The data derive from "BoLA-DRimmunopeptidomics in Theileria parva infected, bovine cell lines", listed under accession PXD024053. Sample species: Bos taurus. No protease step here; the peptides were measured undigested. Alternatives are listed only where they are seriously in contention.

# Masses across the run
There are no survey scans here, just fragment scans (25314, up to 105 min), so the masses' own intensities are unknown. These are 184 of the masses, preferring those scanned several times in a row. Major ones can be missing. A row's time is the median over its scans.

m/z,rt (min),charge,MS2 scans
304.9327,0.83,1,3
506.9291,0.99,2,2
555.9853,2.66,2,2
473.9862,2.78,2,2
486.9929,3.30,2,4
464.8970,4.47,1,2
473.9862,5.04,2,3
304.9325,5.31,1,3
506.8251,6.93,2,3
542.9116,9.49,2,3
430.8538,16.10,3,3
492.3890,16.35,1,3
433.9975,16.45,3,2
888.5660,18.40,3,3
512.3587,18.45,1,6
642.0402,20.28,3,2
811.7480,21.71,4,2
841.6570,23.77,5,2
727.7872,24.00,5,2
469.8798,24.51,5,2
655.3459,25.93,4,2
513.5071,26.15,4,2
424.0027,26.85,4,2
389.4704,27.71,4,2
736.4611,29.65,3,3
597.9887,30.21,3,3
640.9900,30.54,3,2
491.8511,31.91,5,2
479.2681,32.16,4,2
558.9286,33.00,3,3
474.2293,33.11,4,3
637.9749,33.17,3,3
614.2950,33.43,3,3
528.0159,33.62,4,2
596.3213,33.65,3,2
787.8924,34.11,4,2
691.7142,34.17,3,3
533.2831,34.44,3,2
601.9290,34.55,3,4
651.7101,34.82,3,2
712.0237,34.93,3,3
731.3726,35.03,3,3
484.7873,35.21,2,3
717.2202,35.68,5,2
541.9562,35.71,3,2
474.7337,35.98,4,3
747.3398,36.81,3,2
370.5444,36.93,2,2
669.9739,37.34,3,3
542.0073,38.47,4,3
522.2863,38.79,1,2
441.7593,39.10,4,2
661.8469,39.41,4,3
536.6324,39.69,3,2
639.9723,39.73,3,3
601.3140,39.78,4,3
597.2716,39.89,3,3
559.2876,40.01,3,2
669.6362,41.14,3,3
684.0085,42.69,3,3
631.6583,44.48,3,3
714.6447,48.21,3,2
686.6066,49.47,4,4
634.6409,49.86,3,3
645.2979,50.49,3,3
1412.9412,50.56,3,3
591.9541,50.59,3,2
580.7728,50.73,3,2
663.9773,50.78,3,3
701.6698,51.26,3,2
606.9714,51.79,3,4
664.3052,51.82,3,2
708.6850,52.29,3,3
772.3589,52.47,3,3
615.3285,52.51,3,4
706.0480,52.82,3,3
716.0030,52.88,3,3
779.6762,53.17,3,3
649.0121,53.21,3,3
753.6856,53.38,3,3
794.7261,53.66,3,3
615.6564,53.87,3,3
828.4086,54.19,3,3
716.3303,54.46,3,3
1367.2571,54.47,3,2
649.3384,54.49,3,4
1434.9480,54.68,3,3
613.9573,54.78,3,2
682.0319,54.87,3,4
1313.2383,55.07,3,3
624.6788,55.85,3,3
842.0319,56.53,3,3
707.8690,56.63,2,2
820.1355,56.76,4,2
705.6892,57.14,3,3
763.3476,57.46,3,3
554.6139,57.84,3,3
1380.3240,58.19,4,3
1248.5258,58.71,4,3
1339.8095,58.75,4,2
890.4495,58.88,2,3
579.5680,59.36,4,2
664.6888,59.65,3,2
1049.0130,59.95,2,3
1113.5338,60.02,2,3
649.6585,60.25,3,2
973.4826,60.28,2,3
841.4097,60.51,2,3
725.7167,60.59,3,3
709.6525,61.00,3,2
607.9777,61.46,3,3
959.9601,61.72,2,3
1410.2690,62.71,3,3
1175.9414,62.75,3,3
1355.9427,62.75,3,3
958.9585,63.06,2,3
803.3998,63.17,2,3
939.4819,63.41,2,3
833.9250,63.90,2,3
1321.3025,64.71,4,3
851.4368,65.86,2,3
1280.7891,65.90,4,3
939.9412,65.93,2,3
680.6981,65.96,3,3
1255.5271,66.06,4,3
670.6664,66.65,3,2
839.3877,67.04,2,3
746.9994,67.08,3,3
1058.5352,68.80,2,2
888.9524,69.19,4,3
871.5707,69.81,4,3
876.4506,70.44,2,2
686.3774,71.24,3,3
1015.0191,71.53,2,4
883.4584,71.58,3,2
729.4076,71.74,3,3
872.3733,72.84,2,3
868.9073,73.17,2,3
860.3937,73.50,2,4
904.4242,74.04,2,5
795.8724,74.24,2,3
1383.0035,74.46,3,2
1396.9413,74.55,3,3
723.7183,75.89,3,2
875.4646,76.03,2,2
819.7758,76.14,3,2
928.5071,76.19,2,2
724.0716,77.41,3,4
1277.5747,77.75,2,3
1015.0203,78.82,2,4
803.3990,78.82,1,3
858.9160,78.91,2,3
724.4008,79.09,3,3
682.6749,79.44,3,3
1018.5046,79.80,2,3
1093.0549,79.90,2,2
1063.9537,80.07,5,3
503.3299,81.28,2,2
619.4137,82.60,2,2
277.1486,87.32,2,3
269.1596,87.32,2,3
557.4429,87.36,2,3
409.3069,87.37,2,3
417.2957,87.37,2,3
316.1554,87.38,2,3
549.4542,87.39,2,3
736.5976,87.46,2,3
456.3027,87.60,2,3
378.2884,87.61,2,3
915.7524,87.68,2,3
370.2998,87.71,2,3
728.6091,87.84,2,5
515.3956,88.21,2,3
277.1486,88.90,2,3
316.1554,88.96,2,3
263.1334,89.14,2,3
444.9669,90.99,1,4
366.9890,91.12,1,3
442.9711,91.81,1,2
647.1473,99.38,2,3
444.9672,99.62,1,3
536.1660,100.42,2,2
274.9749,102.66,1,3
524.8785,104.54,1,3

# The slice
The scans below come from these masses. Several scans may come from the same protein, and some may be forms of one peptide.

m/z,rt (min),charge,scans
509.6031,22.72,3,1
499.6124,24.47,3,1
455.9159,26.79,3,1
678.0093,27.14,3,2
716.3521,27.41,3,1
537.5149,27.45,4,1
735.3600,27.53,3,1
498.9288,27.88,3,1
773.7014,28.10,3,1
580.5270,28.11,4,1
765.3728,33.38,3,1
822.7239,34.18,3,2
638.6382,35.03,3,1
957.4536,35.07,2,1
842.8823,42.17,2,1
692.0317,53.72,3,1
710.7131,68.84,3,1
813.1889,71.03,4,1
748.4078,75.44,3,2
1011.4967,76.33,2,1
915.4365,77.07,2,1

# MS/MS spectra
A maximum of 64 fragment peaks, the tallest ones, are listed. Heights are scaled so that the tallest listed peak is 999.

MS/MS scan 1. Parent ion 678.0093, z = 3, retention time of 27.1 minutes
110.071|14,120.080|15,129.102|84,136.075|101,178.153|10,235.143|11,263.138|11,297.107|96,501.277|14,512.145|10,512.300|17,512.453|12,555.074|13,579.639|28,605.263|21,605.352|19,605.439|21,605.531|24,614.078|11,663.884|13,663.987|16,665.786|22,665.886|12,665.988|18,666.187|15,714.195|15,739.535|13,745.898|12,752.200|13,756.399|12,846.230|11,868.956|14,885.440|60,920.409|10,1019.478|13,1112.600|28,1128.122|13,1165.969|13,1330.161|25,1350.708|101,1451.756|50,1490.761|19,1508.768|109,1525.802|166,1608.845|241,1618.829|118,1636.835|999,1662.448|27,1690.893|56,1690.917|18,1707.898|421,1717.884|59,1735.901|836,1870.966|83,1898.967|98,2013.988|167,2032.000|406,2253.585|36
Best candidate: GVRTSPTGEKVTHTGQVYD
Confidence: almost certain
Also possible: nothing close
Matched peaks:
297.11	y2 +YD
920.41	y8
1019.48	y9 +V
501.28	b5
756.40	b8 +PTG
885.44	b9 +E
1112.60	b11 +KV
1350.71	b13 +TH
1451.76	b14 +T
1508.77	b15 +G
1636.84	b16 +Q
1735.90	b17 +V
1898.97	b18 +Y
1490.76	b15-18
1618.83	b16-18
1717.88	b17-18
129.10	a2
1608.85	a16
1707.90	a17
1870.97	a18
2032.00	parent
235.14	int. VY-28
263.14	int. VY
110.07	immonium H
136.08	immonium Y

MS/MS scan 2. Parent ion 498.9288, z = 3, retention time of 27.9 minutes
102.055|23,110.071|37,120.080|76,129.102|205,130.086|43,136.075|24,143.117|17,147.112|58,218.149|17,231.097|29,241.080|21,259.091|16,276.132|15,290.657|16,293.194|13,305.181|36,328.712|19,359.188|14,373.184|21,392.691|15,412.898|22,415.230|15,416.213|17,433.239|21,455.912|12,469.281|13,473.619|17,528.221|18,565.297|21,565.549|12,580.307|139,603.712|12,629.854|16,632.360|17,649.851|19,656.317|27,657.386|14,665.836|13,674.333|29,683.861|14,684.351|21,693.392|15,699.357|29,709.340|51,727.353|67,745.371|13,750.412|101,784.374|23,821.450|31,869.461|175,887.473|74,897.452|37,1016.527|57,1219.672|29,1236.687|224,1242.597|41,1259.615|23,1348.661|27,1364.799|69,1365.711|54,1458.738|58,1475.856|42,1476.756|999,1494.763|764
Best candidate: EEMRKAGIFQSAK
Confidence: almost certain
Also possible: nothing close
Matched peaks:
147.11	y1 +K
218.15	y2 +A
305.18	y3 +S
433.24	y4 +Q
580.31	y5 +F
290.66	y5(2+)
693.39	y6 +I
750.41	y7 +G
821.45	y8 +A
1236.69	y11 +MRK
412.90	y11(3+)
455.91	y12(3+) +E
259.09	b2 +EE
674.33	b5 +MRK
745.37	b6 +A
373.18	b6(2+)
1348.66	b12
129.10	y1-18
130.09	y1-17
415.23	y4-18
416.21	y4-17
241.08	b2-18
528.22	b4-18
656.32	b5-18
727.35	b6-18
784.37	b7-18
392.69	b7-18(2+)
897.45	b8-18
1259.62	b11-18
665.84	b12-18(2+)
102.06	a1
231.10	a2
1494.76	parent
120.08	immonium F

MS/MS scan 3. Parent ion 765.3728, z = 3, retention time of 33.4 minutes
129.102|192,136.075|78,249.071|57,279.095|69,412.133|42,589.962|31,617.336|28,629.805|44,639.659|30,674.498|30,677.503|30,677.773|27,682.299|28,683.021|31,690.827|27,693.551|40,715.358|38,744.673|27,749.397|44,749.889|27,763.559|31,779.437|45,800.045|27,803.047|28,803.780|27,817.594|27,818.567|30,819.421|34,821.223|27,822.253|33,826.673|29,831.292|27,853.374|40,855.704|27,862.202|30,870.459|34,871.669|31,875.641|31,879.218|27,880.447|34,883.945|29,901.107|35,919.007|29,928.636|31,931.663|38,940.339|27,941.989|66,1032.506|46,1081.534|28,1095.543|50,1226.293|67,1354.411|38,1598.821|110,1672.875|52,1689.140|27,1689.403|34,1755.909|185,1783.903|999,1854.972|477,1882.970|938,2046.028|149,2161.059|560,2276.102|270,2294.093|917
Best candidate: FGVRTSPTGEKVTHTGQVYDD
Confidence: highly likely
Also possible: nothing close
Matched peaks:
249.07	y2 +DD
412.13	y3 +Y
1032.51	b10
749.40	b14(2+)
1598.82	b15 +T
1783.90	b17 +GQ
1882.97	b18 +V
941.99	b18(2+)
2046.03	b19 +Y
2161.06	b20 +D
819.42	b16-18(2+)
883.95	b17-17(2+)
1755.91	a17
1854.97	a18
2294.09	parent
279.10	int. YD
136.08	immonium Y

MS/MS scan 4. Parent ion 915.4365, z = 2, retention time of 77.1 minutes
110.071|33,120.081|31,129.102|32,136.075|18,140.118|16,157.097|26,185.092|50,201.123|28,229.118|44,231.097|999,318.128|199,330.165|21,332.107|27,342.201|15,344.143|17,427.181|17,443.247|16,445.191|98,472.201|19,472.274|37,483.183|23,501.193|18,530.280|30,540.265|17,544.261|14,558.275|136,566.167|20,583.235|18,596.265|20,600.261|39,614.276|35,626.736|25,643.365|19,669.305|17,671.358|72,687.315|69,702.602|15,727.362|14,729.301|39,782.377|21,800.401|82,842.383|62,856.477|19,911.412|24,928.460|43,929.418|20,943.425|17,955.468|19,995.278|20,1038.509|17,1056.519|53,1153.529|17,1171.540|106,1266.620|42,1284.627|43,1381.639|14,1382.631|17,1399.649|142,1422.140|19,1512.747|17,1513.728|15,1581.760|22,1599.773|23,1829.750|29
Best candidate: IDTDLLEQQDIDLSPD
Confidence: almost certain
Also possible: nothing close
Matched peaks:
231.10	y2 +PD
318.13	y3 +S
229.12	b2 +ID
330.17	b3 +T
445.19	b4 +D
558.28	b5 +L
671.36	b6 +L
800.40	b7 +E
928.46	b8 +Q
1056.52	b9 +Q
1171.54	b10 +D
1284.63	b11 +I
1399.65	b12 +D
1512.75	b13 +L
1599.77	b14 +S
427.18	b4-18
540.27	b5-18
1038.51	b9-18
1153.53	b10-18
1266.62	b11-18
1381.64	b12-18
1382.63	b12-17
1581.76	b14-18
201.12	a2
530.28	a5
643.37	a6
157.10	int. SP-28
185.09	int. SP
332.11	int. DTD
342.20	int. DLL
344.14	int. DID
443.25	int. TDLL
472.20	int. QDID
501.19	int. EQQD

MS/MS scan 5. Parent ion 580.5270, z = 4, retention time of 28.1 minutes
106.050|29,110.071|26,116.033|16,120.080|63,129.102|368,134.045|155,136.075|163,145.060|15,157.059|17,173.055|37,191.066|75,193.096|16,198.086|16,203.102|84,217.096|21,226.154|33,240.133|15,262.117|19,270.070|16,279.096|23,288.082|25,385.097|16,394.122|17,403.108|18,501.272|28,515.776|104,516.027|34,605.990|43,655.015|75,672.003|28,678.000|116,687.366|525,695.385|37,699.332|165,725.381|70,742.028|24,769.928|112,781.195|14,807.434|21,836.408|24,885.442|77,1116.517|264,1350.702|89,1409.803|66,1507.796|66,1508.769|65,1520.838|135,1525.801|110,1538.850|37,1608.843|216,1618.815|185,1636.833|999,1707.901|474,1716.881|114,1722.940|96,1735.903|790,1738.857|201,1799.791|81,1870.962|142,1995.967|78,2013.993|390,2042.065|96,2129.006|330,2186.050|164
Against scan 1, this peptide measures about 287.07 Da heavier. Shared peaks include scan 1's b5, b9, b13, b15, b16 and b17. Moved by the same mass: scan 1's b18 to 2186.05 (b21 here).
Best candidate: GVRTSPTGEKVTHTGQVYDDGD
Confidence: highly likely
Also possible: nothing close
Matched peaks:
134.05	y1 +D
191.07	y2 +G
501.27	b5
885.44	b9
1350.70	b13
1508.77	b15 +TG
1636.83	b16 +Q
1735.90	b17 +V
2013.99	b19 +YD
672.00	b19(3+)
2129.01	b20 +D
2186.05	b21 +G
116.03	y1-18
173.06	y2-18
288.08	y3-18
403.11	y4-18
1618.82	b16-18
1995.97	b19-18
129.10	a2
1608.84	a16
1707.90	a17
279.10	int. YD
394.12	int. YDD
110.07	immonium H
136.08	immonium Y

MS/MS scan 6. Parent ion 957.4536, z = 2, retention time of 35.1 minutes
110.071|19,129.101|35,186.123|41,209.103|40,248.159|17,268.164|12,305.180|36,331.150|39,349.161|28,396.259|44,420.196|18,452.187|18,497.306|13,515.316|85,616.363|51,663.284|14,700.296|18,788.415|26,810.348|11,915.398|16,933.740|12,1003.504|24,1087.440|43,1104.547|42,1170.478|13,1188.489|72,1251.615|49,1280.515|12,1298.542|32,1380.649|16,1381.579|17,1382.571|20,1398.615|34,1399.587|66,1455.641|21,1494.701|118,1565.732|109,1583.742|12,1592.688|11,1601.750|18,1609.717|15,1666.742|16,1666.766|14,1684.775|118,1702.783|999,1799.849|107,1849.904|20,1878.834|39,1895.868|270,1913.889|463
Best candidate: NPHANEFTSQGDTPLGKT
Confidence: almost certain
Also possible: nothing close
Matched peaks:
248.16	y2 +KT
305.18	y3 +G
515.32	y5 +PL
616.36	y6 +T
788.42	y8 +GD
1003.50	y10 +SQ
1104.55	y11 +T
1251.62	y12 +F
1380.65	y13 +E
1494.70	y14 +N
1565.73	y15 +A
1702.78	y16 +H
1799.85	y17 +P
349.16	b3 +NPH
420.20	b4 +A
663.28	b6 +NE
810.35	b7 +F
1298.54	b12
1399.59	b13 +T
700.30	b13(2+)
1609.72	b15 +PL
1666.74	b16 +G
497.31	y5-18
1684.78	y16-18
331.15	b3-18
1280.52	b12-18
1381.58	b13-18
1382.57	b13-17
1592.69	b15-17
1913.89	parent
186.12	int. GK
209.10	int. HA
268.16	int. PLG
396.26	int. PLGK
452.19	int. HANE
110.07	immonium H

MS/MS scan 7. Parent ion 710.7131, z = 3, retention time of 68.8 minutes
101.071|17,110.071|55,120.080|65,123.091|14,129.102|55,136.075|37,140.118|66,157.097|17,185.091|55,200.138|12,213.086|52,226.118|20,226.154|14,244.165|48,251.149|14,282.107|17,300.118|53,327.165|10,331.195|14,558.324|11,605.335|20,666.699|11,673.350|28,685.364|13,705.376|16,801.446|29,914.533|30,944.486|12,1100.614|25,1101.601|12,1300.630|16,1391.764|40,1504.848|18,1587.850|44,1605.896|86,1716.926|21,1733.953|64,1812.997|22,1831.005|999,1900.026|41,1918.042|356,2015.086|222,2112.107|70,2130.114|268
Best candidate: DPSPQTIYKWIKDNISPK
Confidence: almost certain
Also possible: nothing close
Matched peaks:
244.17	y2 +PK
331.20	y3 +S
558.32	y5 +NI
673.35	y6 +D
801.45	y7 +K
914.53	y8 +I
1100.61	y9 +W
1391.76	y11 +YK
1504.85	y12 +I
1605.90	y13 +T
1733.95	y14 +Q
1831.01	y15 +P
1918.04	y16 +S
2015.09	y17 +P
213.09	b2 +DP
300.12	b3 +S
129.10	y1-18
226.15	y2-18
157.10	y3-18(2+)
1716.93	y14-17
1813.00	y15-18
1900.03	y16-18
282.11	b3-18
185.09	a2
2130.11	parent
226.12	int. PQ
327.17	int. PQT
101.07	immonium Q
136.08	immonium Y

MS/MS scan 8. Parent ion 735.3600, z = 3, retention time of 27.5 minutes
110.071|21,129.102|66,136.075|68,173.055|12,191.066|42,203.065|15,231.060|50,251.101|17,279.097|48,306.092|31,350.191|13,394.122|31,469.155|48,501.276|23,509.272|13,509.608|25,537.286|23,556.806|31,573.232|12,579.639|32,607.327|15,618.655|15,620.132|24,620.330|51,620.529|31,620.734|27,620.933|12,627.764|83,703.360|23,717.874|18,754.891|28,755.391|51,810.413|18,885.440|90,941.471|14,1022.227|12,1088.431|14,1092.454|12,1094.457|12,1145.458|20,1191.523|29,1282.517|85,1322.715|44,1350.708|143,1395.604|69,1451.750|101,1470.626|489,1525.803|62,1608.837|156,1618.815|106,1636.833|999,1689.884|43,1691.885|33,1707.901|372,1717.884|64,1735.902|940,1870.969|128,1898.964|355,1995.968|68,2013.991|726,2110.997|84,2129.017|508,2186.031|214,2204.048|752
Compared with scan 5, this peptide measures about 115.02 Da lighter. Shared peaks include that scan's b5, b9, b13, b16, b17, b19 and b20.
Best candidate: GVRTSPTGEKVTHTGQVYDDG
Confidence: almost certain
Also possible: nothing close
Matched peaks:
191.07	y2 +DG
306.09	y3 +D
469.16	y4 +Y
1092.45	y10
1191.52	y11 +V
501.28	b5
350.19	b7(2+) +PT
885.44	b9 +GE
556.81	b11(2+) +KV
607.33	b12(2+) +T
1350.71	b13 +H
1451.75	b14 +T
754.89	b15(2+) +G
1636.83	b16 +Q
1735.90	b17 +V
1898.96	b18 +Y
2013.99	b19 +D
2129.02	b20 +D
173.06	y2-18
717.87	b14-17(2+)
1618.82	b16-18
810.41	b16-17(2+)
1717.88	b17-18
941.47	b18-17(2+)
1995.97	b19-18
2111.00	b20-18
129.10	a2
1322.72	a13
1608.84	a16
1707.90	a17
1870.97	a18
2204.05	parent
203.07	int. DD-28
231.06	int. DD
251.10	int. YD-28
279.10	int. YD
394.12	int. YDD
110.07	immonium H
136.08	immonium Y
755.39	b15(2+) iso1

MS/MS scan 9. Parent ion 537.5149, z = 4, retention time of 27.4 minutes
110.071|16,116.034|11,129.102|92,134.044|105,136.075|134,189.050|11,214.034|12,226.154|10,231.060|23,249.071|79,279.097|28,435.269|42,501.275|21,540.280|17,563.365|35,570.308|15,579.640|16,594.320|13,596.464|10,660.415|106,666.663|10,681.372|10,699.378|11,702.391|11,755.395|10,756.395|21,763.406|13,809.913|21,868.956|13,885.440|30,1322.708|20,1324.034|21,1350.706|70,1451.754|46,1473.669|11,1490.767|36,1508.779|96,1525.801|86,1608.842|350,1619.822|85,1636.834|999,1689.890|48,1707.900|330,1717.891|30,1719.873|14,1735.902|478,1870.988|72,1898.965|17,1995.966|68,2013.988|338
Compared with scan 8, the neutral mass is about 57.03 Da lighter. The peaks in common include that scan's b5, b9, b13, b14, b16, b17, b18 and b19. Shifted by that mass: that scan's y3 to 249.07 (y2 here).
Best candidate: GVRTSPTGEKVTHTGQVYDD
Confidence: almost certain
Also possible: nothing close
Matched peaks:
134.04	y1 +D
249.07	y2 +D
501.28	b5
699.38	b7 +PT
756.40	b8 +G
885.44	b9 +E
1350.71	b13
1451.75	b14 +T
1508.78	b15 +G
1636.83	b16 +Q
1735.90	b17 +V
1898.97	b18 +Y
2013.99	b19 +D
116.03	y1-18
231.06	y2-18
681.37	b7-18
1490.77	b15-18
809.91	b16-18(2+)
1717.89	b17-18
1995.97	b19-18
129.10	a2
1322.71	a13
1608.84	a16
1707.90	a17
279.10	int. YD
110.07	immonium H
136.08	immonium Y

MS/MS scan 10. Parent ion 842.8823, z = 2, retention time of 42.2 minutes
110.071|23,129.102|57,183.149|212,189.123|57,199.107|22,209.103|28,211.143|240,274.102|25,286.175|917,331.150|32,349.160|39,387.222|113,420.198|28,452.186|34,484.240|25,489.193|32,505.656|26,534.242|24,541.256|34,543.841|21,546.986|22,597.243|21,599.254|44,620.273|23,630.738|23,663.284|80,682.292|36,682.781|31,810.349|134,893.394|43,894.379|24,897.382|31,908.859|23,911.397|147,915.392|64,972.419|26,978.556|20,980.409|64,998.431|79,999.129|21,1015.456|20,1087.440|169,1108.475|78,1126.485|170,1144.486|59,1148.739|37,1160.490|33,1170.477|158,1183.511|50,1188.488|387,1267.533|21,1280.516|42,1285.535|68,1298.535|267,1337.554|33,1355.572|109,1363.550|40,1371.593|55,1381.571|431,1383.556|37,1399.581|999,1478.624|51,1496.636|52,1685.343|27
Relative to scan 6, this peptide measures about 229.14 Da lighter. The peaks in common include scan 6's b3, b4, b6, b7, b12 and b13. Moved by the same mass: that scan's y5 to 286.18 (y3 here), y6 to 387.22 (y4 here).
Best candidate: NPHANEFTSQGDTPLG
Confidence: almost certain
Also possible: nothing close
Matched peaks:
189.12	y2 +LG
286.18	y3 +P
387.22	y4 +T
349.16	b3 +NPH
420.20	b4 +A
534.24	b5 +N
663.28	b6 +E
810.35	b7 +F
911.40	b8 +T
998.43	b9 +S
1126.49	b10 +Q
1183.51	b11 +G
1298.54	b12 +D
1399.58	b13 +T
1496.64	b14 +P
484.24	y5-18
541.26	y6-18
331.15	b3-18
893.39	b8-18
894.38	b8-17
1108.48	b10-18
1280.52	b12-18
1381.57	b13-18
1478.62	b14-18
1371.59	a13
183.15	int. PL-28
199.11	int. TP
209.10	int. HA
211.14	int. PL
274.10	int. GDT
452.19	int. HANE
110.07	immonium H

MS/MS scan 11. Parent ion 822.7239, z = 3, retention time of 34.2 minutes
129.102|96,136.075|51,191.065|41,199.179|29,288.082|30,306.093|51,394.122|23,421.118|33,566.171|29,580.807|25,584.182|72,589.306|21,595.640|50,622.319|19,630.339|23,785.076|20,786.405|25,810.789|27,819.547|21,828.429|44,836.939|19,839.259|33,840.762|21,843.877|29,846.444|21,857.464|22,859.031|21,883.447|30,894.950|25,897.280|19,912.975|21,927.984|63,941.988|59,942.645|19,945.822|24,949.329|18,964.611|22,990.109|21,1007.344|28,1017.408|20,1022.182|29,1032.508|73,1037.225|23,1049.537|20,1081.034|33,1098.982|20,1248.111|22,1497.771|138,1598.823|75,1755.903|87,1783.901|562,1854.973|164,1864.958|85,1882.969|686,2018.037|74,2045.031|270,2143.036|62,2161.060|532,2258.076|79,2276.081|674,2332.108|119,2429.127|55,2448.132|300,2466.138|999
Compared with scan 5, the neutral mass is about 147.07 Da heavier. Recurring here: scan 5's y2. Shifted by that mass: scan 5's b9 to 1032.51 (b10 here), b13 to 1497.77 (b14 here), b16 to 1783.90 (b17 here), b17 to 1882.97 (b18 here), b19 to 2161.06 (b20 here).
Best candidate: FGVRTSPTGEKVTHTGQVYDDGD
Confidence: almost certain
Also possible: nothing close
Matched peaks:
191.07	y2 +GD
306.09	y3 +D
421.12	y4 +D
584.18	y5 +Y
846.44	b8
1032.51	b10 +GE
580.81	b11(2+) +K
630.34	b12(2+) +V
1497.77	b14 +TH
1598.82	b15 +T
828.43	b16(2+) +G
1783.90	b17 +Q
1882.97	b18 +V
941.99	b18(2+)
2161.06	b20 +YD
1081.03	b20(2+)
2276.08	b21 +D
288.08	y3-18
566.17	y5-18
883.45	b17-18(2+)
1864.96	b18-18
2143.04	b20-18
2258.08	b21-18
1755.90	a17
1854.97	a18
2466.14	parent
394.12	int. YDD
136.08	immonium Y

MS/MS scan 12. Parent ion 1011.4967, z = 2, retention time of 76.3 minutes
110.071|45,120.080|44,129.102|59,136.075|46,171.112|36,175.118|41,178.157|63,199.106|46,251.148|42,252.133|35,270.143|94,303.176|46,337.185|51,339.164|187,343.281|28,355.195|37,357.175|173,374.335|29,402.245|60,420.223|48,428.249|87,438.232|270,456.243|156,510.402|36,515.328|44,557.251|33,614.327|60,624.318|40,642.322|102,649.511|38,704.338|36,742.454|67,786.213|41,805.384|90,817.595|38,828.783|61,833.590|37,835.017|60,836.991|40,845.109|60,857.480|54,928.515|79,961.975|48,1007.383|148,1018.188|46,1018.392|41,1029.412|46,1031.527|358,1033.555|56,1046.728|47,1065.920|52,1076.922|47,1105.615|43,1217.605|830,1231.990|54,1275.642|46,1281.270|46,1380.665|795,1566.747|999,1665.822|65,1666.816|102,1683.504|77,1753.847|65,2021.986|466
Best candidate: TPASVWYWCADQVIVQR
Confidence: almost certain
Also possible: nothing close
Matched peaks:
175.12	y1 +R
303.18	y2 +Q
402.25	y3 +V
515.33	y4 +I
742.45	y6 +QV
857.48	y7 +D
928.52	y8 +A
1031.53	y9 +C
1217.61	y10 +W
1380.67	y11 +Y
1566.75	y12 +W
1665.82	y13 +V
199.11	b2 +TP
270.14	b3 +A
357.18	b4 +S
456.24	b5 +V
642.32	b6 +W
805.38	b7 +Y
252.13	b3-18
339.16	b4-18
438.23	b5-18
171.11	a2
428.25	a5
614.33	a6
2021.99	parent
355.20	int. PASV
704.34	int. PASVWY
136.08	immonium Y
1666.82	y13 iso1

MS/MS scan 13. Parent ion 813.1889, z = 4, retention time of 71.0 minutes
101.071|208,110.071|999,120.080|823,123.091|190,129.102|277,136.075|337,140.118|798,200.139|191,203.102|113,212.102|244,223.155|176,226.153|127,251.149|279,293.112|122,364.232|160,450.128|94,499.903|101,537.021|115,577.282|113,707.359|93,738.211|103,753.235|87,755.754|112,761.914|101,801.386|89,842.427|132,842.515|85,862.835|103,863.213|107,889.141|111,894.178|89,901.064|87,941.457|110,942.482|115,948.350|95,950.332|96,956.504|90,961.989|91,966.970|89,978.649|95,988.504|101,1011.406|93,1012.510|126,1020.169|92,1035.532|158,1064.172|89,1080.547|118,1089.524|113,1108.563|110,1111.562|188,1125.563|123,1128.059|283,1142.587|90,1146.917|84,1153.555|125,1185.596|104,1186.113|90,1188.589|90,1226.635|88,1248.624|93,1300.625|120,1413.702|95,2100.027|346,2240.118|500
Best candidate: none found

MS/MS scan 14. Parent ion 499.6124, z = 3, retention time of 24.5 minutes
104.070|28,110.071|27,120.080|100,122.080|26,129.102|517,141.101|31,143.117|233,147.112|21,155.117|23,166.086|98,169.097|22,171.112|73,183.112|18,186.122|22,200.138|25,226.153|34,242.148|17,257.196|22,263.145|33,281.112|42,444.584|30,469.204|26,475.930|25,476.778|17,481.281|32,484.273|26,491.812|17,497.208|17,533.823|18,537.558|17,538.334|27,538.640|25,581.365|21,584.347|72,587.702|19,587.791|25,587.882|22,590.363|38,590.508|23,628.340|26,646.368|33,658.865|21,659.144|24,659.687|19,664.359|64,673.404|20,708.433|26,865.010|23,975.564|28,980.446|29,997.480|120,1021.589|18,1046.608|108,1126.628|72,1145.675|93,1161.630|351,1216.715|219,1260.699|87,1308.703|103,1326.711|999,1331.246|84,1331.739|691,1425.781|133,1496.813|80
Best candidate: AVAEKRKKAYADF
Confidence: almost certain
Also possible: nothing close
Matched peaks:
166.09	y1 +F
281.11	y2 +D
1126.63	y9
628.34	y10(2+) +E
1326.71	y11 +A
1425.78	y12 +V
475.93	y12(3+)
171.11	b2 +AV
242.15	b3 +A
491.81	b9(2+)
1145.68	b10 +Y
1216.72	b11 +A
1331.74	b12 +D
1308.70	y11-18
481.28	b5-18
143.12	a2
1496.81	parent
200.14	int. KA
257.20	int. KK
120.08	immonium F

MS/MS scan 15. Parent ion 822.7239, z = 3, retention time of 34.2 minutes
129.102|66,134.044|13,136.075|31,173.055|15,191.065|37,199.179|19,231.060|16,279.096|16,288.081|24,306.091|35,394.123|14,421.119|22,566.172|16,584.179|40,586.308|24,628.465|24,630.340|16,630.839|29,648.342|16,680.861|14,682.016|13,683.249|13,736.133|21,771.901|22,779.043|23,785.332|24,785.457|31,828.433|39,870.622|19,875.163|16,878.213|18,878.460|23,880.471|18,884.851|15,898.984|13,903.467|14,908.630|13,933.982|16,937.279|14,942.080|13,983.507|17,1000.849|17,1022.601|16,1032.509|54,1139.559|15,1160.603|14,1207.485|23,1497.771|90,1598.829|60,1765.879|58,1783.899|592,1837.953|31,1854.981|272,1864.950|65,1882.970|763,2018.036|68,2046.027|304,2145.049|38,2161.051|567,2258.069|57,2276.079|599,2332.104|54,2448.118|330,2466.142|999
Same precursor as scan 11 and at about the same time. Shared peaks include that scan's b17, b18, b20, b21, y2, y3, y4 and y5.
Best candidate: FGVRTSPTGEKVTHTGQVYDDGD
Confidence: almost certain
Also possible: nothing close
Matched peaks:
134.04	y1 +D
191.07	y2 +G
306.09	y3 +D
421.12	y4 +D
584.18	y5 +Y
683.25	y6 +V
1207.49	y11
648.34	b6
903.47	b9 +PTG
1032.51	b10 +E
1160.60	b11 +K
630.34	b12(2+) +V
680.86	b13(2+) +T
1497.77	b14 +H
1598.83	b15 +T
828.43	b16(2+) +G
1783.90	b17 +Q
1882.97	b18 +V
2046.03	b19 +Y
2161.05	b20 +D
2276.08	b21 +D
173.06	y2-18
288.08	y3-18
566.17	y5-18
1765.88	b17-18
1864.95	b18-18
2258.07	b21-18
1854.98	a18
2018.04	a19
2466.14	parent
231.06	int. DD
279.10	int. YD
394.12	int. YDD
136.08	immonium Y

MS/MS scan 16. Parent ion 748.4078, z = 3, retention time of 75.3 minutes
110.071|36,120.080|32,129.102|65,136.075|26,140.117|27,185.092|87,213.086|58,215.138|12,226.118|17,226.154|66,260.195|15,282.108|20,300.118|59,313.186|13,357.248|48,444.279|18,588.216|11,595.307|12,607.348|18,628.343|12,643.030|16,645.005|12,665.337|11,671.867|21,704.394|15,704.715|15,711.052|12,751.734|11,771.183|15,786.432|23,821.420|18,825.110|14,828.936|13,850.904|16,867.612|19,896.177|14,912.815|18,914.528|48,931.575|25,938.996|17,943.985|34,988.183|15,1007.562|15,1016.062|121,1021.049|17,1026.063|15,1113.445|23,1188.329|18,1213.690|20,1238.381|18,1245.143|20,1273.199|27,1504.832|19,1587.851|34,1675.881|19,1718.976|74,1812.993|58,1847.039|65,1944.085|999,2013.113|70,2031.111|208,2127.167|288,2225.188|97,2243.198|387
Relative to scan 7, the neutral mass is about 113.08 Da heavier. Shared peaks include that scan's b2 and b3. Moved by the same mass: scan 7's y2 to 357.25 (y3 here), y3 to 444.28 (y4 here), y6 to 786.43 (y7 here), y7 to 914.53 (y8 here), y9 to 1213.69 (y10 here).
Best candidate: DPSPQTIYKWIKDNISPKL
Confidence: almost certain
Also possible: nothing close
Matched peaks:
260.20	y2 +KL
357.25	y3 +P
444.28	y4 +S
786.43	y7 +DNI
914.53	y8 +K
1213.69	y10 +WI
607.35	y10(2+)
1504.83	y12 +YK
1718.98	y14 +TI
1847.04	y15 +Q
1944.09	y16 +P
2031.11	y17 +S
1016.06	y17(2+)
213.09	b2 +DP
300.12	b3 +S
665.34	b11(2+)
943.99	b16(2+)
2013.11	y17-18
282.11	b3-18
185.09	a2
2243.20	parent
215.14	int. TI
226.12	int. PQ
226.15	int. PK
313.19	int. SPK
136.08	immonium Y

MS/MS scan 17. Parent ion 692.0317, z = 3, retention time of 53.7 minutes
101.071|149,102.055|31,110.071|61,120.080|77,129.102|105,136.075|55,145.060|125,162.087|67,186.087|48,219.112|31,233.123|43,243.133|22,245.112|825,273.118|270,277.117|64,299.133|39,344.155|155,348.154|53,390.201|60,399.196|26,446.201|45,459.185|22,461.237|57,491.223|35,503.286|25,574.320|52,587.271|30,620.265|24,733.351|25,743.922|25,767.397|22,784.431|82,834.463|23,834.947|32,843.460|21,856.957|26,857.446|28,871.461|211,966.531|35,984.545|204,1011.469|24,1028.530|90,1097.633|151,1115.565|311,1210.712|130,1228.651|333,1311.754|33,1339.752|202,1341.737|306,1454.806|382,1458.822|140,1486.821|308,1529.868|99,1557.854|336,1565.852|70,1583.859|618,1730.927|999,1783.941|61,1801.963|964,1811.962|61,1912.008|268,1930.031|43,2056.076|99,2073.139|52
Best candidate: SGQAFELILSPRSKESVPE
Confidence: almost certain
Also possible: nothing close
Matched peaks:
245.11	y2 +PE
1028.53	y9
1115.57	y10 +S
1228.65	y11 +L
1341.74	y12 +I
1454.81	y13 +L
1583.86	y14 +E
1801.96	y16 +AF
1930.03	y17 +Q
145.06	b2 +SG
273.12	b3 +Q
344.16	b4 +A
491.22	b5 +F
620.27	b6 +E
733.35	b7 +L
1565.85	y14-18
1783.94	y16-18
1912.01	y17-18
856.96	b16-18(2+)
857.45	b16-17(2+)
1811.96	b17-18
186.09	int. GQ
219.11	int. AF
243.13	int. EL
277.12	int. FE
348.15	int. AFE
390.20	int. FEL
461.24	int. AFEL
503.29	int. FELI
101.07	immonium Q
102.06	immonium E
120.08	immonium F

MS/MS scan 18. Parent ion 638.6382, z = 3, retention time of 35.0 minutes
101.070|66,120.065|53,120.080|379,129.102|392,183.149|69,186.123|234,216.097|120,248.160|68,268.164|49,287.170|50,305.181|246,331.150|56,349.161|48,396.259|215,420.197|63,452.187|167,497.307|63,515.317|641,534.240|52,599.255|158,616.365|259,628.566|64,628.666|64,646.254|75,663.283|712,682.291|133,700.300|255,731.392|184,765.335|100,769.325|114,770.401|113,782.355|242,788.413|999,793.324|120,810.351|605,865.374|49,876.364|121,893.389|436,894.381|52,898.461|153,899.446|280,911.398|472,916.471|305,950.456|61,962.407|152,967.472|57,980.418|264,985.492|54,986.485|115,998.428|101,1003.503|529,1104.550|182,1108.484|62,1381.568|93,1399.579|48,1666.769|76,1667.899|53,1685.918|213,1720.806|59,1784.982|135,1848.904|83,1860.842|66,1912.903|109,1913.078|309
The same neutral mass as scan 6, in a different charge state and at about the same time. Shared peaks include scan 6's b13(2+), y2, y3, y5, y6, y8, y10 and y11.
Best candidate: NPHANEFTSQGDTPLGKT
Confidence: almost certain
Also possible: nothing close
Matched peaks:
120.07	y1 +T
248.16	y2 +K
305.18	y3 +G
515.32	y5 +PL
616.37	y6 +T
731.39	y7 +D
788.41	y8 +G
916.47	y9 +Q
1003.50	y10 +S
1104.55	y11 +T
349.16	b3 +NPH
420.20	b4 +A
534.24	b5 +N
663.28	b6 +E
810.35	b7 +F
911.40	b8 +T
998.43	b9 +S
1399.58	b13
700.30	b13(2+)
287.17	y3-18
497.31	y5-18
770.40	y8-18
898.46	y9-18
899.45	y9-17
985.49	y10-18
986.49	y10-17
331.15	b3-18
646.25	b6-17
793.32	b7-17
893.39	b8-18
980.42	b9-18
1108.48	b10-18
1381.57	b13-18
782.36	a7
186.12	int. GK
216.10	int. SQ
268.16	int. PLG
396.26	int. PLGK
452.19	int. HANE
101.07	immonium Q
120.08	immonium F

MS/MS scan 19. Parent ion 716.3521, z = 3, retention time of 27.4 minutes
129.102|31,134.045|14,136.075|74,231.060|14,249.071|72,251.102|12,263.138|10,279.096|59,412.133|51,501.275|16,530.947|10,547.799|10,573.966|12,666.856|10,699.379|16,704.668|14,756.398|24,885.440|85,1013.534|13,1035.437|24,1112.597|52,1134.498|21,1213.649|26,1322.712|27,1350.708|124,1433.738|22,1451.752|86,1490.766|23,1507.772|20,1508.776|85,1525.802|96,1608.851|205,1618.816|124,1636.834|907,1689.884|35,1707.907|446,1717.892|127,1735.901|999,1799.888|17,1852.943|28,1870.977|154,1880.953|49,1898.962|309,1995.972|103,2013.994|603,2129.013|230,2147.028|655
The same neutral mass as scan 9, in a different charge state and at about the same time. The peaks in common include that scan's b14, b15, b16, b17, b18, b19, y1 and y2.
Best candidate: GVRTSPTGEKVTHTGQVYDD
Confidence: almost certain
Also possible: nothing close
Matched peaks:
134.05	y1 +D
249.07	y2 +D
412.13	y3 +Y
1035.44	y9
1134.50	y10 +V
501.28	b5
699.38	b7 +PT
756.40	b8 +G
885.44	b9 +E
1013.53	b10 +K
1112.60	b11 +V
1213.65	b12 +T
1350.71	b13 +H
1451.75	b14 +T
1508.78	b15 +G
1636.83	b16 +Q
1735.90	b17 +V
1898.96	b18 +Y
2013.99	b19 +D
231.06	y2-18
547.80	b11-18(2+)
666.86	b13-18(2+)
1433.74	b14-18
1490.77	b15-18
1618.82	b16-18
1717.89	b17-18
1880.95	b18-18
1995.97	b19-18
129.10	a2
1322.71	a13
1707.91	a17
1870.98	a18
2147.03	parent
251.10	int. YD-28
263.14	int. VY
279.10	int. YD
136.08	immonium Y

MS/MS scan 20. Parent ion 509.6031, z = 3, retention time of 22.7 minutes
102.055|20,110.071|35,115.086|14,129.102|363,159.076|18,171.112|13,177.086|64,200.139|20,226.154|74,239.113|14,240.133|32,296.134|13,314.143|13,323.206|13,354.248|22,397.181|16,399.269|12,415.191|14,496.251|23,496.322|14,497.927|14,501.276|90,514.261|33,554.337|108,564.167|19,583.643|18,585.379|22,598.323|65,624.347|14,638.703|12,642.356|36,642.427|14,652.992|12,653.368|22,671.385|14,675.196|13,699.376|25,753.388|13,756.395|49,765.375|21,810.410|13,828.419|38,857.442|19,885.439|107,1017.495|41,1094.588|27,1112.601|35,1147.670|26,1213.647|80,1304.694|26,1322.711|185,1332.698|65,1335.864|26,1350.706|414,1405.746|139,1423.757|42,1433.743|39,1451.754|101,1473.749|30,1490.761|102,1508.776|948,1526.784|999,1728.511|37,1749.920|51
Relative to scan 1, the neutral mass is about 505.22 Da lighter. Shared peaks include scan 1's b5, b8, b9, b11, b13 and b14. Moved by the same mass: scan 1's y8 to 415.19 (y4 here), y9 to 514.26 (y5 here).
Best candidate: GVRTSPTGEKVTHTG
Confidence: almost certain
Also possible: nothing close
Matched peaks:
177.09	y2 +TG
314.14	y3 +H
415.19	y4 +T
514.26	y5 +V
642.36	y6 +K
828.42	y8 +GE
501.28	b5
598.32	b6 +P
699.38	b7 +T
756.40	b8 +G
885.44	b9 +E
1112.60	b11 +KV
1213.65	b12 +T
1350.71	b13 +H
1451.75	b14 +T
159.08	y2-18
296.13	y3-18
397.18	y4-18
496.25	y5-18
624.35	y6-18
753.39	y7-18
810.41	y8-18
1094.59	b11-18
1332.70	b13-18
1433.74	b14-18
129.10	a2
671.39	a7
857.44	a9
1322.71	a13
1423.76	a14
1526.78	parent
102.06	immonium E
110.07	immonium H

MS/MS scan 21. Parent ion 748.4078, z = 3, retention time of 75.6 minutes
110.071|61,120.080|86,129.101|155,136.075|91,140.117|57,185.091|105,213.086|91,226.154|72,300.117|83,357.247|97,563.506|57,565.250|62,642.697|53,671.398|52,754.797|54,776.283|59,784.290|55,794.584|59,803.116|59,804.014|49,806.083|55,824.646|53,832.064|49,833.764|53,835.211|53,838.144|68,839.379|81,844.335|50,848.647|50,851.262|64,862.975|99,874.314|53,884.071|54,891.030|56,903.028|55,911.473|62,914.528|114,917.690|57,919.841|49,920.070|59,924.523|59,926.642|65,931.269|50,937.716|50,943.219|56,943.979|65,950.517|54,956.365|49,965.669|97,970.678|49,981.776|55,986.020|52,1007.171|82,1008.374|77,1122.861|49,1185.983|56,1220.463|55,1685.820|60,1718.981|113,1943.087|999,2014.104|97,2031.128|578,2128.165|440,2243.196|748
The same precursor as scan 16 and at about the same time. Shared peaks include that scan's b2, b3, b16(2+), y3, y8, y14 and y17.
Best candidate: DPSPQTIYKWIKDNISPKL
Confidence: highly likely
Also possible: nothing close
Matched peaks:
357.25	y3 +PKL
671.40	y6 +NIS
914.53	y8 +KD
1718.98	y14
2031.13	y17 +SPQ
2128.17	y18 +P
213.09	b2 +DP
300.12	b3 +S
943.98	b16(2+)
2014.10	y17-17
185.09	a2
2243.20	parent
136.08	immonium Y

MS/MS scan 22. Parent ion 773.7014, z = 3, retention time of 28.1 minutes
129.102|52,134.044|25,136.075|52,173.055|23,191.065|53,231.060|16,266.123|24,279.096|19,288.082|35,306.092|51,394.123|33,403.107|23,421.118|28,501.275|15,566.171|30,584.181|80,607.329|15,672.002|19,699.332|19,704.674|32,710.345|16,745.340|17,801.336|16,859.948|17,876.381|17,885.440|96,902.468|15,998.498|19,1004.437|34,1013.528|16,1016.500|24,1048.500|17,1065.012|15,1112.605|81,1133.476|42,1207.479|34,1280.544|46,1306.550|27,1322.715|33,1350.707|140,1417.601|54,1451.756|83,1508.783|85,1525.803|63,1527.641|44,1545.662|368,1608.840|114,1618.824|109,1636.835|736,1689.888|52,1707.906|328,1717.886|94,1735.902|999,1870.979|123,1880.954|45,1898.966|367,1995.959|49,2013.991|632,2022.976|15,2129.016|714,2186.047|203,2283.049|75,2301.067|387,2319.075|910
The same neutral mass as scan 5, in a different charge state and at about the same time. Recurring here: that scan's b15, b16, b17, b19, b20, b21, y1 and y2.
Best candidate: GVRTSPTGEKVTHTGQVYDDGD
Confidence: almost certain
Also possible: nothing close
Matched peaks:
134.04	y1 +D
191.07	y2 +G
306.09	y3 +D
421.12	y4 +D
584.18	y5 +Y
1207.48	y11
1306.55	y12 +V
501.28	b5
885.44	b9
1013.53	b10 +K
1112.61	b11 +V
607.33	b12(2+) +T
1350.71	b13 +H
1451.76	b14 +T
1508.78	b15 +G
1636.84	b16 +Q
1735.90	b17 +V
1898.97	b18 +Y
2013.99	b19 +D
2129.02	b20 +D
1065.01	b20(2+)
2186.05	b21 +G
173.06	y2-18
288.08	y3-18
403.11	y4-18
566.17	y5-18
1618.82	b16-18
1717.89	b17-18
859.95	b17-17(2+)
1880.95	b18-18
998.50	b19-18(2+)
129.10	a2
1322.72	a13
1608.84	a16
1707.91	a17
1870.98	a18
2319.08	parent
231.06	int. DD
279.10	int. YD
394.12	int. YDD
136.08	immonium Y

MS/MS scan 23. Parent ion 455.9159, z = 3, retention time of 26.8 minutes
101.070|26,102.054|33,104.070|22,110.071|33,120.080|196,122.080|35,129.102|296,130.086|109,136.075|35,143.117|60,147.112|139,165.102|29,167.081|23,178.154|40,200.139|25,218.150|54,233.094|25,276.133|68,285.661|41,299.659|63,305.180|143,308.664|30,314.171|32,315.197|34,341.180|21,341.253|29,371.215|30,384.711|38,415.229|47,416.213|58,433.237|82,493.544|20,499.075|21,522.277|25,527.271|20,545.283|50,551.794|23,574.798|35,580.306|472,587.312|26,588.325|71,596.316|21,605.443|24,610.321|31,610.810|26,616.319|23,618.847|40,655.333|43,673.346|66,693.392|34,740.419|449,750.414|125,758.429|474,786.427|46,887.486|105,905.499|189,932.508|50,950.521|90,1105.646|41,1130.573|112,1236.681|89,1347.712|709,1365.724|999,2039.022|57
Compared with scan 2, the neutral mass is about 129.04 Da lighter. Shared peaks include scan 2's y1, y2, y3, y4, y5, y6, y7 and y11. Moved by the same mass, divided by the ion's charge: scan 2's b5 to 545.28 (b4 here), b6 to 616.32 (b5 here), b6(2+) to 308.66 (b5(2+) here).
Best candidate: EMRKAGIFQSAK
Confidence: almost certain
Also possible: nothing close
Matched peaks:
147.11	y1 +K
218.15	y2 +A
305.18	y3 +S
433.24	y4 +Q
580.31	y5 +F
693.39	y6 +I
750.41	y7 +G
1105.65	y10 +RKA
1236.68	y11 +M
618.85	y11(2+)
545.28	b4
616.32	b5 +A
308.66	b5(2+)
673.35	b6 +G
786.43	b7 +I
574.80	b10(2+) +FQS
610.32	b11(2+) +A
129.10	y1-18
130.09	y1-17
200.14	y2-18
415.23	y4-18
416.21	y4-17
932.51	y9-17
527.27	b4-18
299.66	b5-18(2+)
655.33	b6-18
384.71	b7-18(2+)
522.28	b9-18(2+)
1130.57	b10-18
102.05	a1
233.09	a2
588.33	a5
758.43	a7
1365.72	parent
101.07	immonium Q
120.08	immonium F

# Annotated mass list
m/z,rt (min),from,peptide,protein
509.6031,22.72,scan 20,GVRTSPTGEKVTHTG,NDUFS6
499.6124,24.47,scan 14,AVAEKRKKAYADF,COX6C
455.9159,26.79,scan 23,EMRKAGIFQSAK,COX6C
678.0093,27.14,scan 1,GVRTSPTGEKVTHTGQVYD,NDUFS6
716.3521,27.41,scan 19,GVRTSPTGEKVTHTGQVYDD,NDUFS6
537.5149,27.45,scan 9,GVRTSPTGEKVTHTGQVYDD,NDUFS6
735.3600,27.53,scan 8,GVRTSPTGEKVTHTGQVYDDG,NDUFS6
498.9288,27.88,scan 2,EEMRKAGIFQSAK,COX6C
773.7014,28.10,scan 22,GVRTSPTGEKVTHTGQVYDDGD,NDUFS6
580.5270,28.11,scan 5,GVRTSPTGEKVTHTGQVYDDGD,NDUFS6
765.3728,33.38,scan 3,FGVRTSPTGEKVTHTGQVYDD,NDUFS6
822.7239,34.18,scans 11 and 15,FGVRTSPTGEKVTHTGQVYDDGD,NDUFS6
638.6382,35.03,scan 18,NPHANEFTSQGDTPLGKT,PCNX1
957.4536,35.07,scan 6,NPHANEFTSQGDTPLGKT,PCNX1
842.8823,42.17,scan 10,NPHANEFTSQGDTPLG,PCNX1
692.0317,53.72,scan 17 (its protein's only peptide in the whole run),SGQAFELILSPRSKESVPE,STMN1 (rests on one peptide)
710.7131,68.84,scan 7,DPSPQTIYKWIKDNISPK,EIF4G2
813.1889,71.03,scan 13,no label,-
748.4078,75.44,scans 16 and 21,DPSPQTIYKWIKDNISPKL,EIF4G2
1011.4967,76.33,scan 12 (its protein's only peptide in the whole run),TPASVWYWCADQVIVQR,SLC5A3 (rests on one peptide)
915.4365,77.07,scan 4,IDTDLLEQQDIDLSPD,PCNX1

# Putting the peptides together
- Scans 1, 3, 5, 8, 9, 11, 15, 19, 20 and 22: 7 peptides of NADH dehydrogenase [ubiquinone] iron-sulfur protein 6, mitochondrial (NDUFS6, P23934). These scans cover residues 28-50 of its 124 residues.
- Scans 2, 14 and 23: 3 peptides of Cytochrome c oxidase subunit 6C (COX6C, P04038). These scans cover residues 39-51 and 62-74 of its 74 residues.
- Scans 4, 6, 10 and 18: 3 peptides of Pecanex-like protein (PCNX1, F1MXC4). These scans cover residues 493-510 and 940-955 of its 2341 residues.
- Scans 7, 16 and 21: 2 peptides of Eukaryotic translation initiation factor 4 gamma 2 (EIF4G2, Q95L46). These scans cover residues 744-762 of its 907 residues.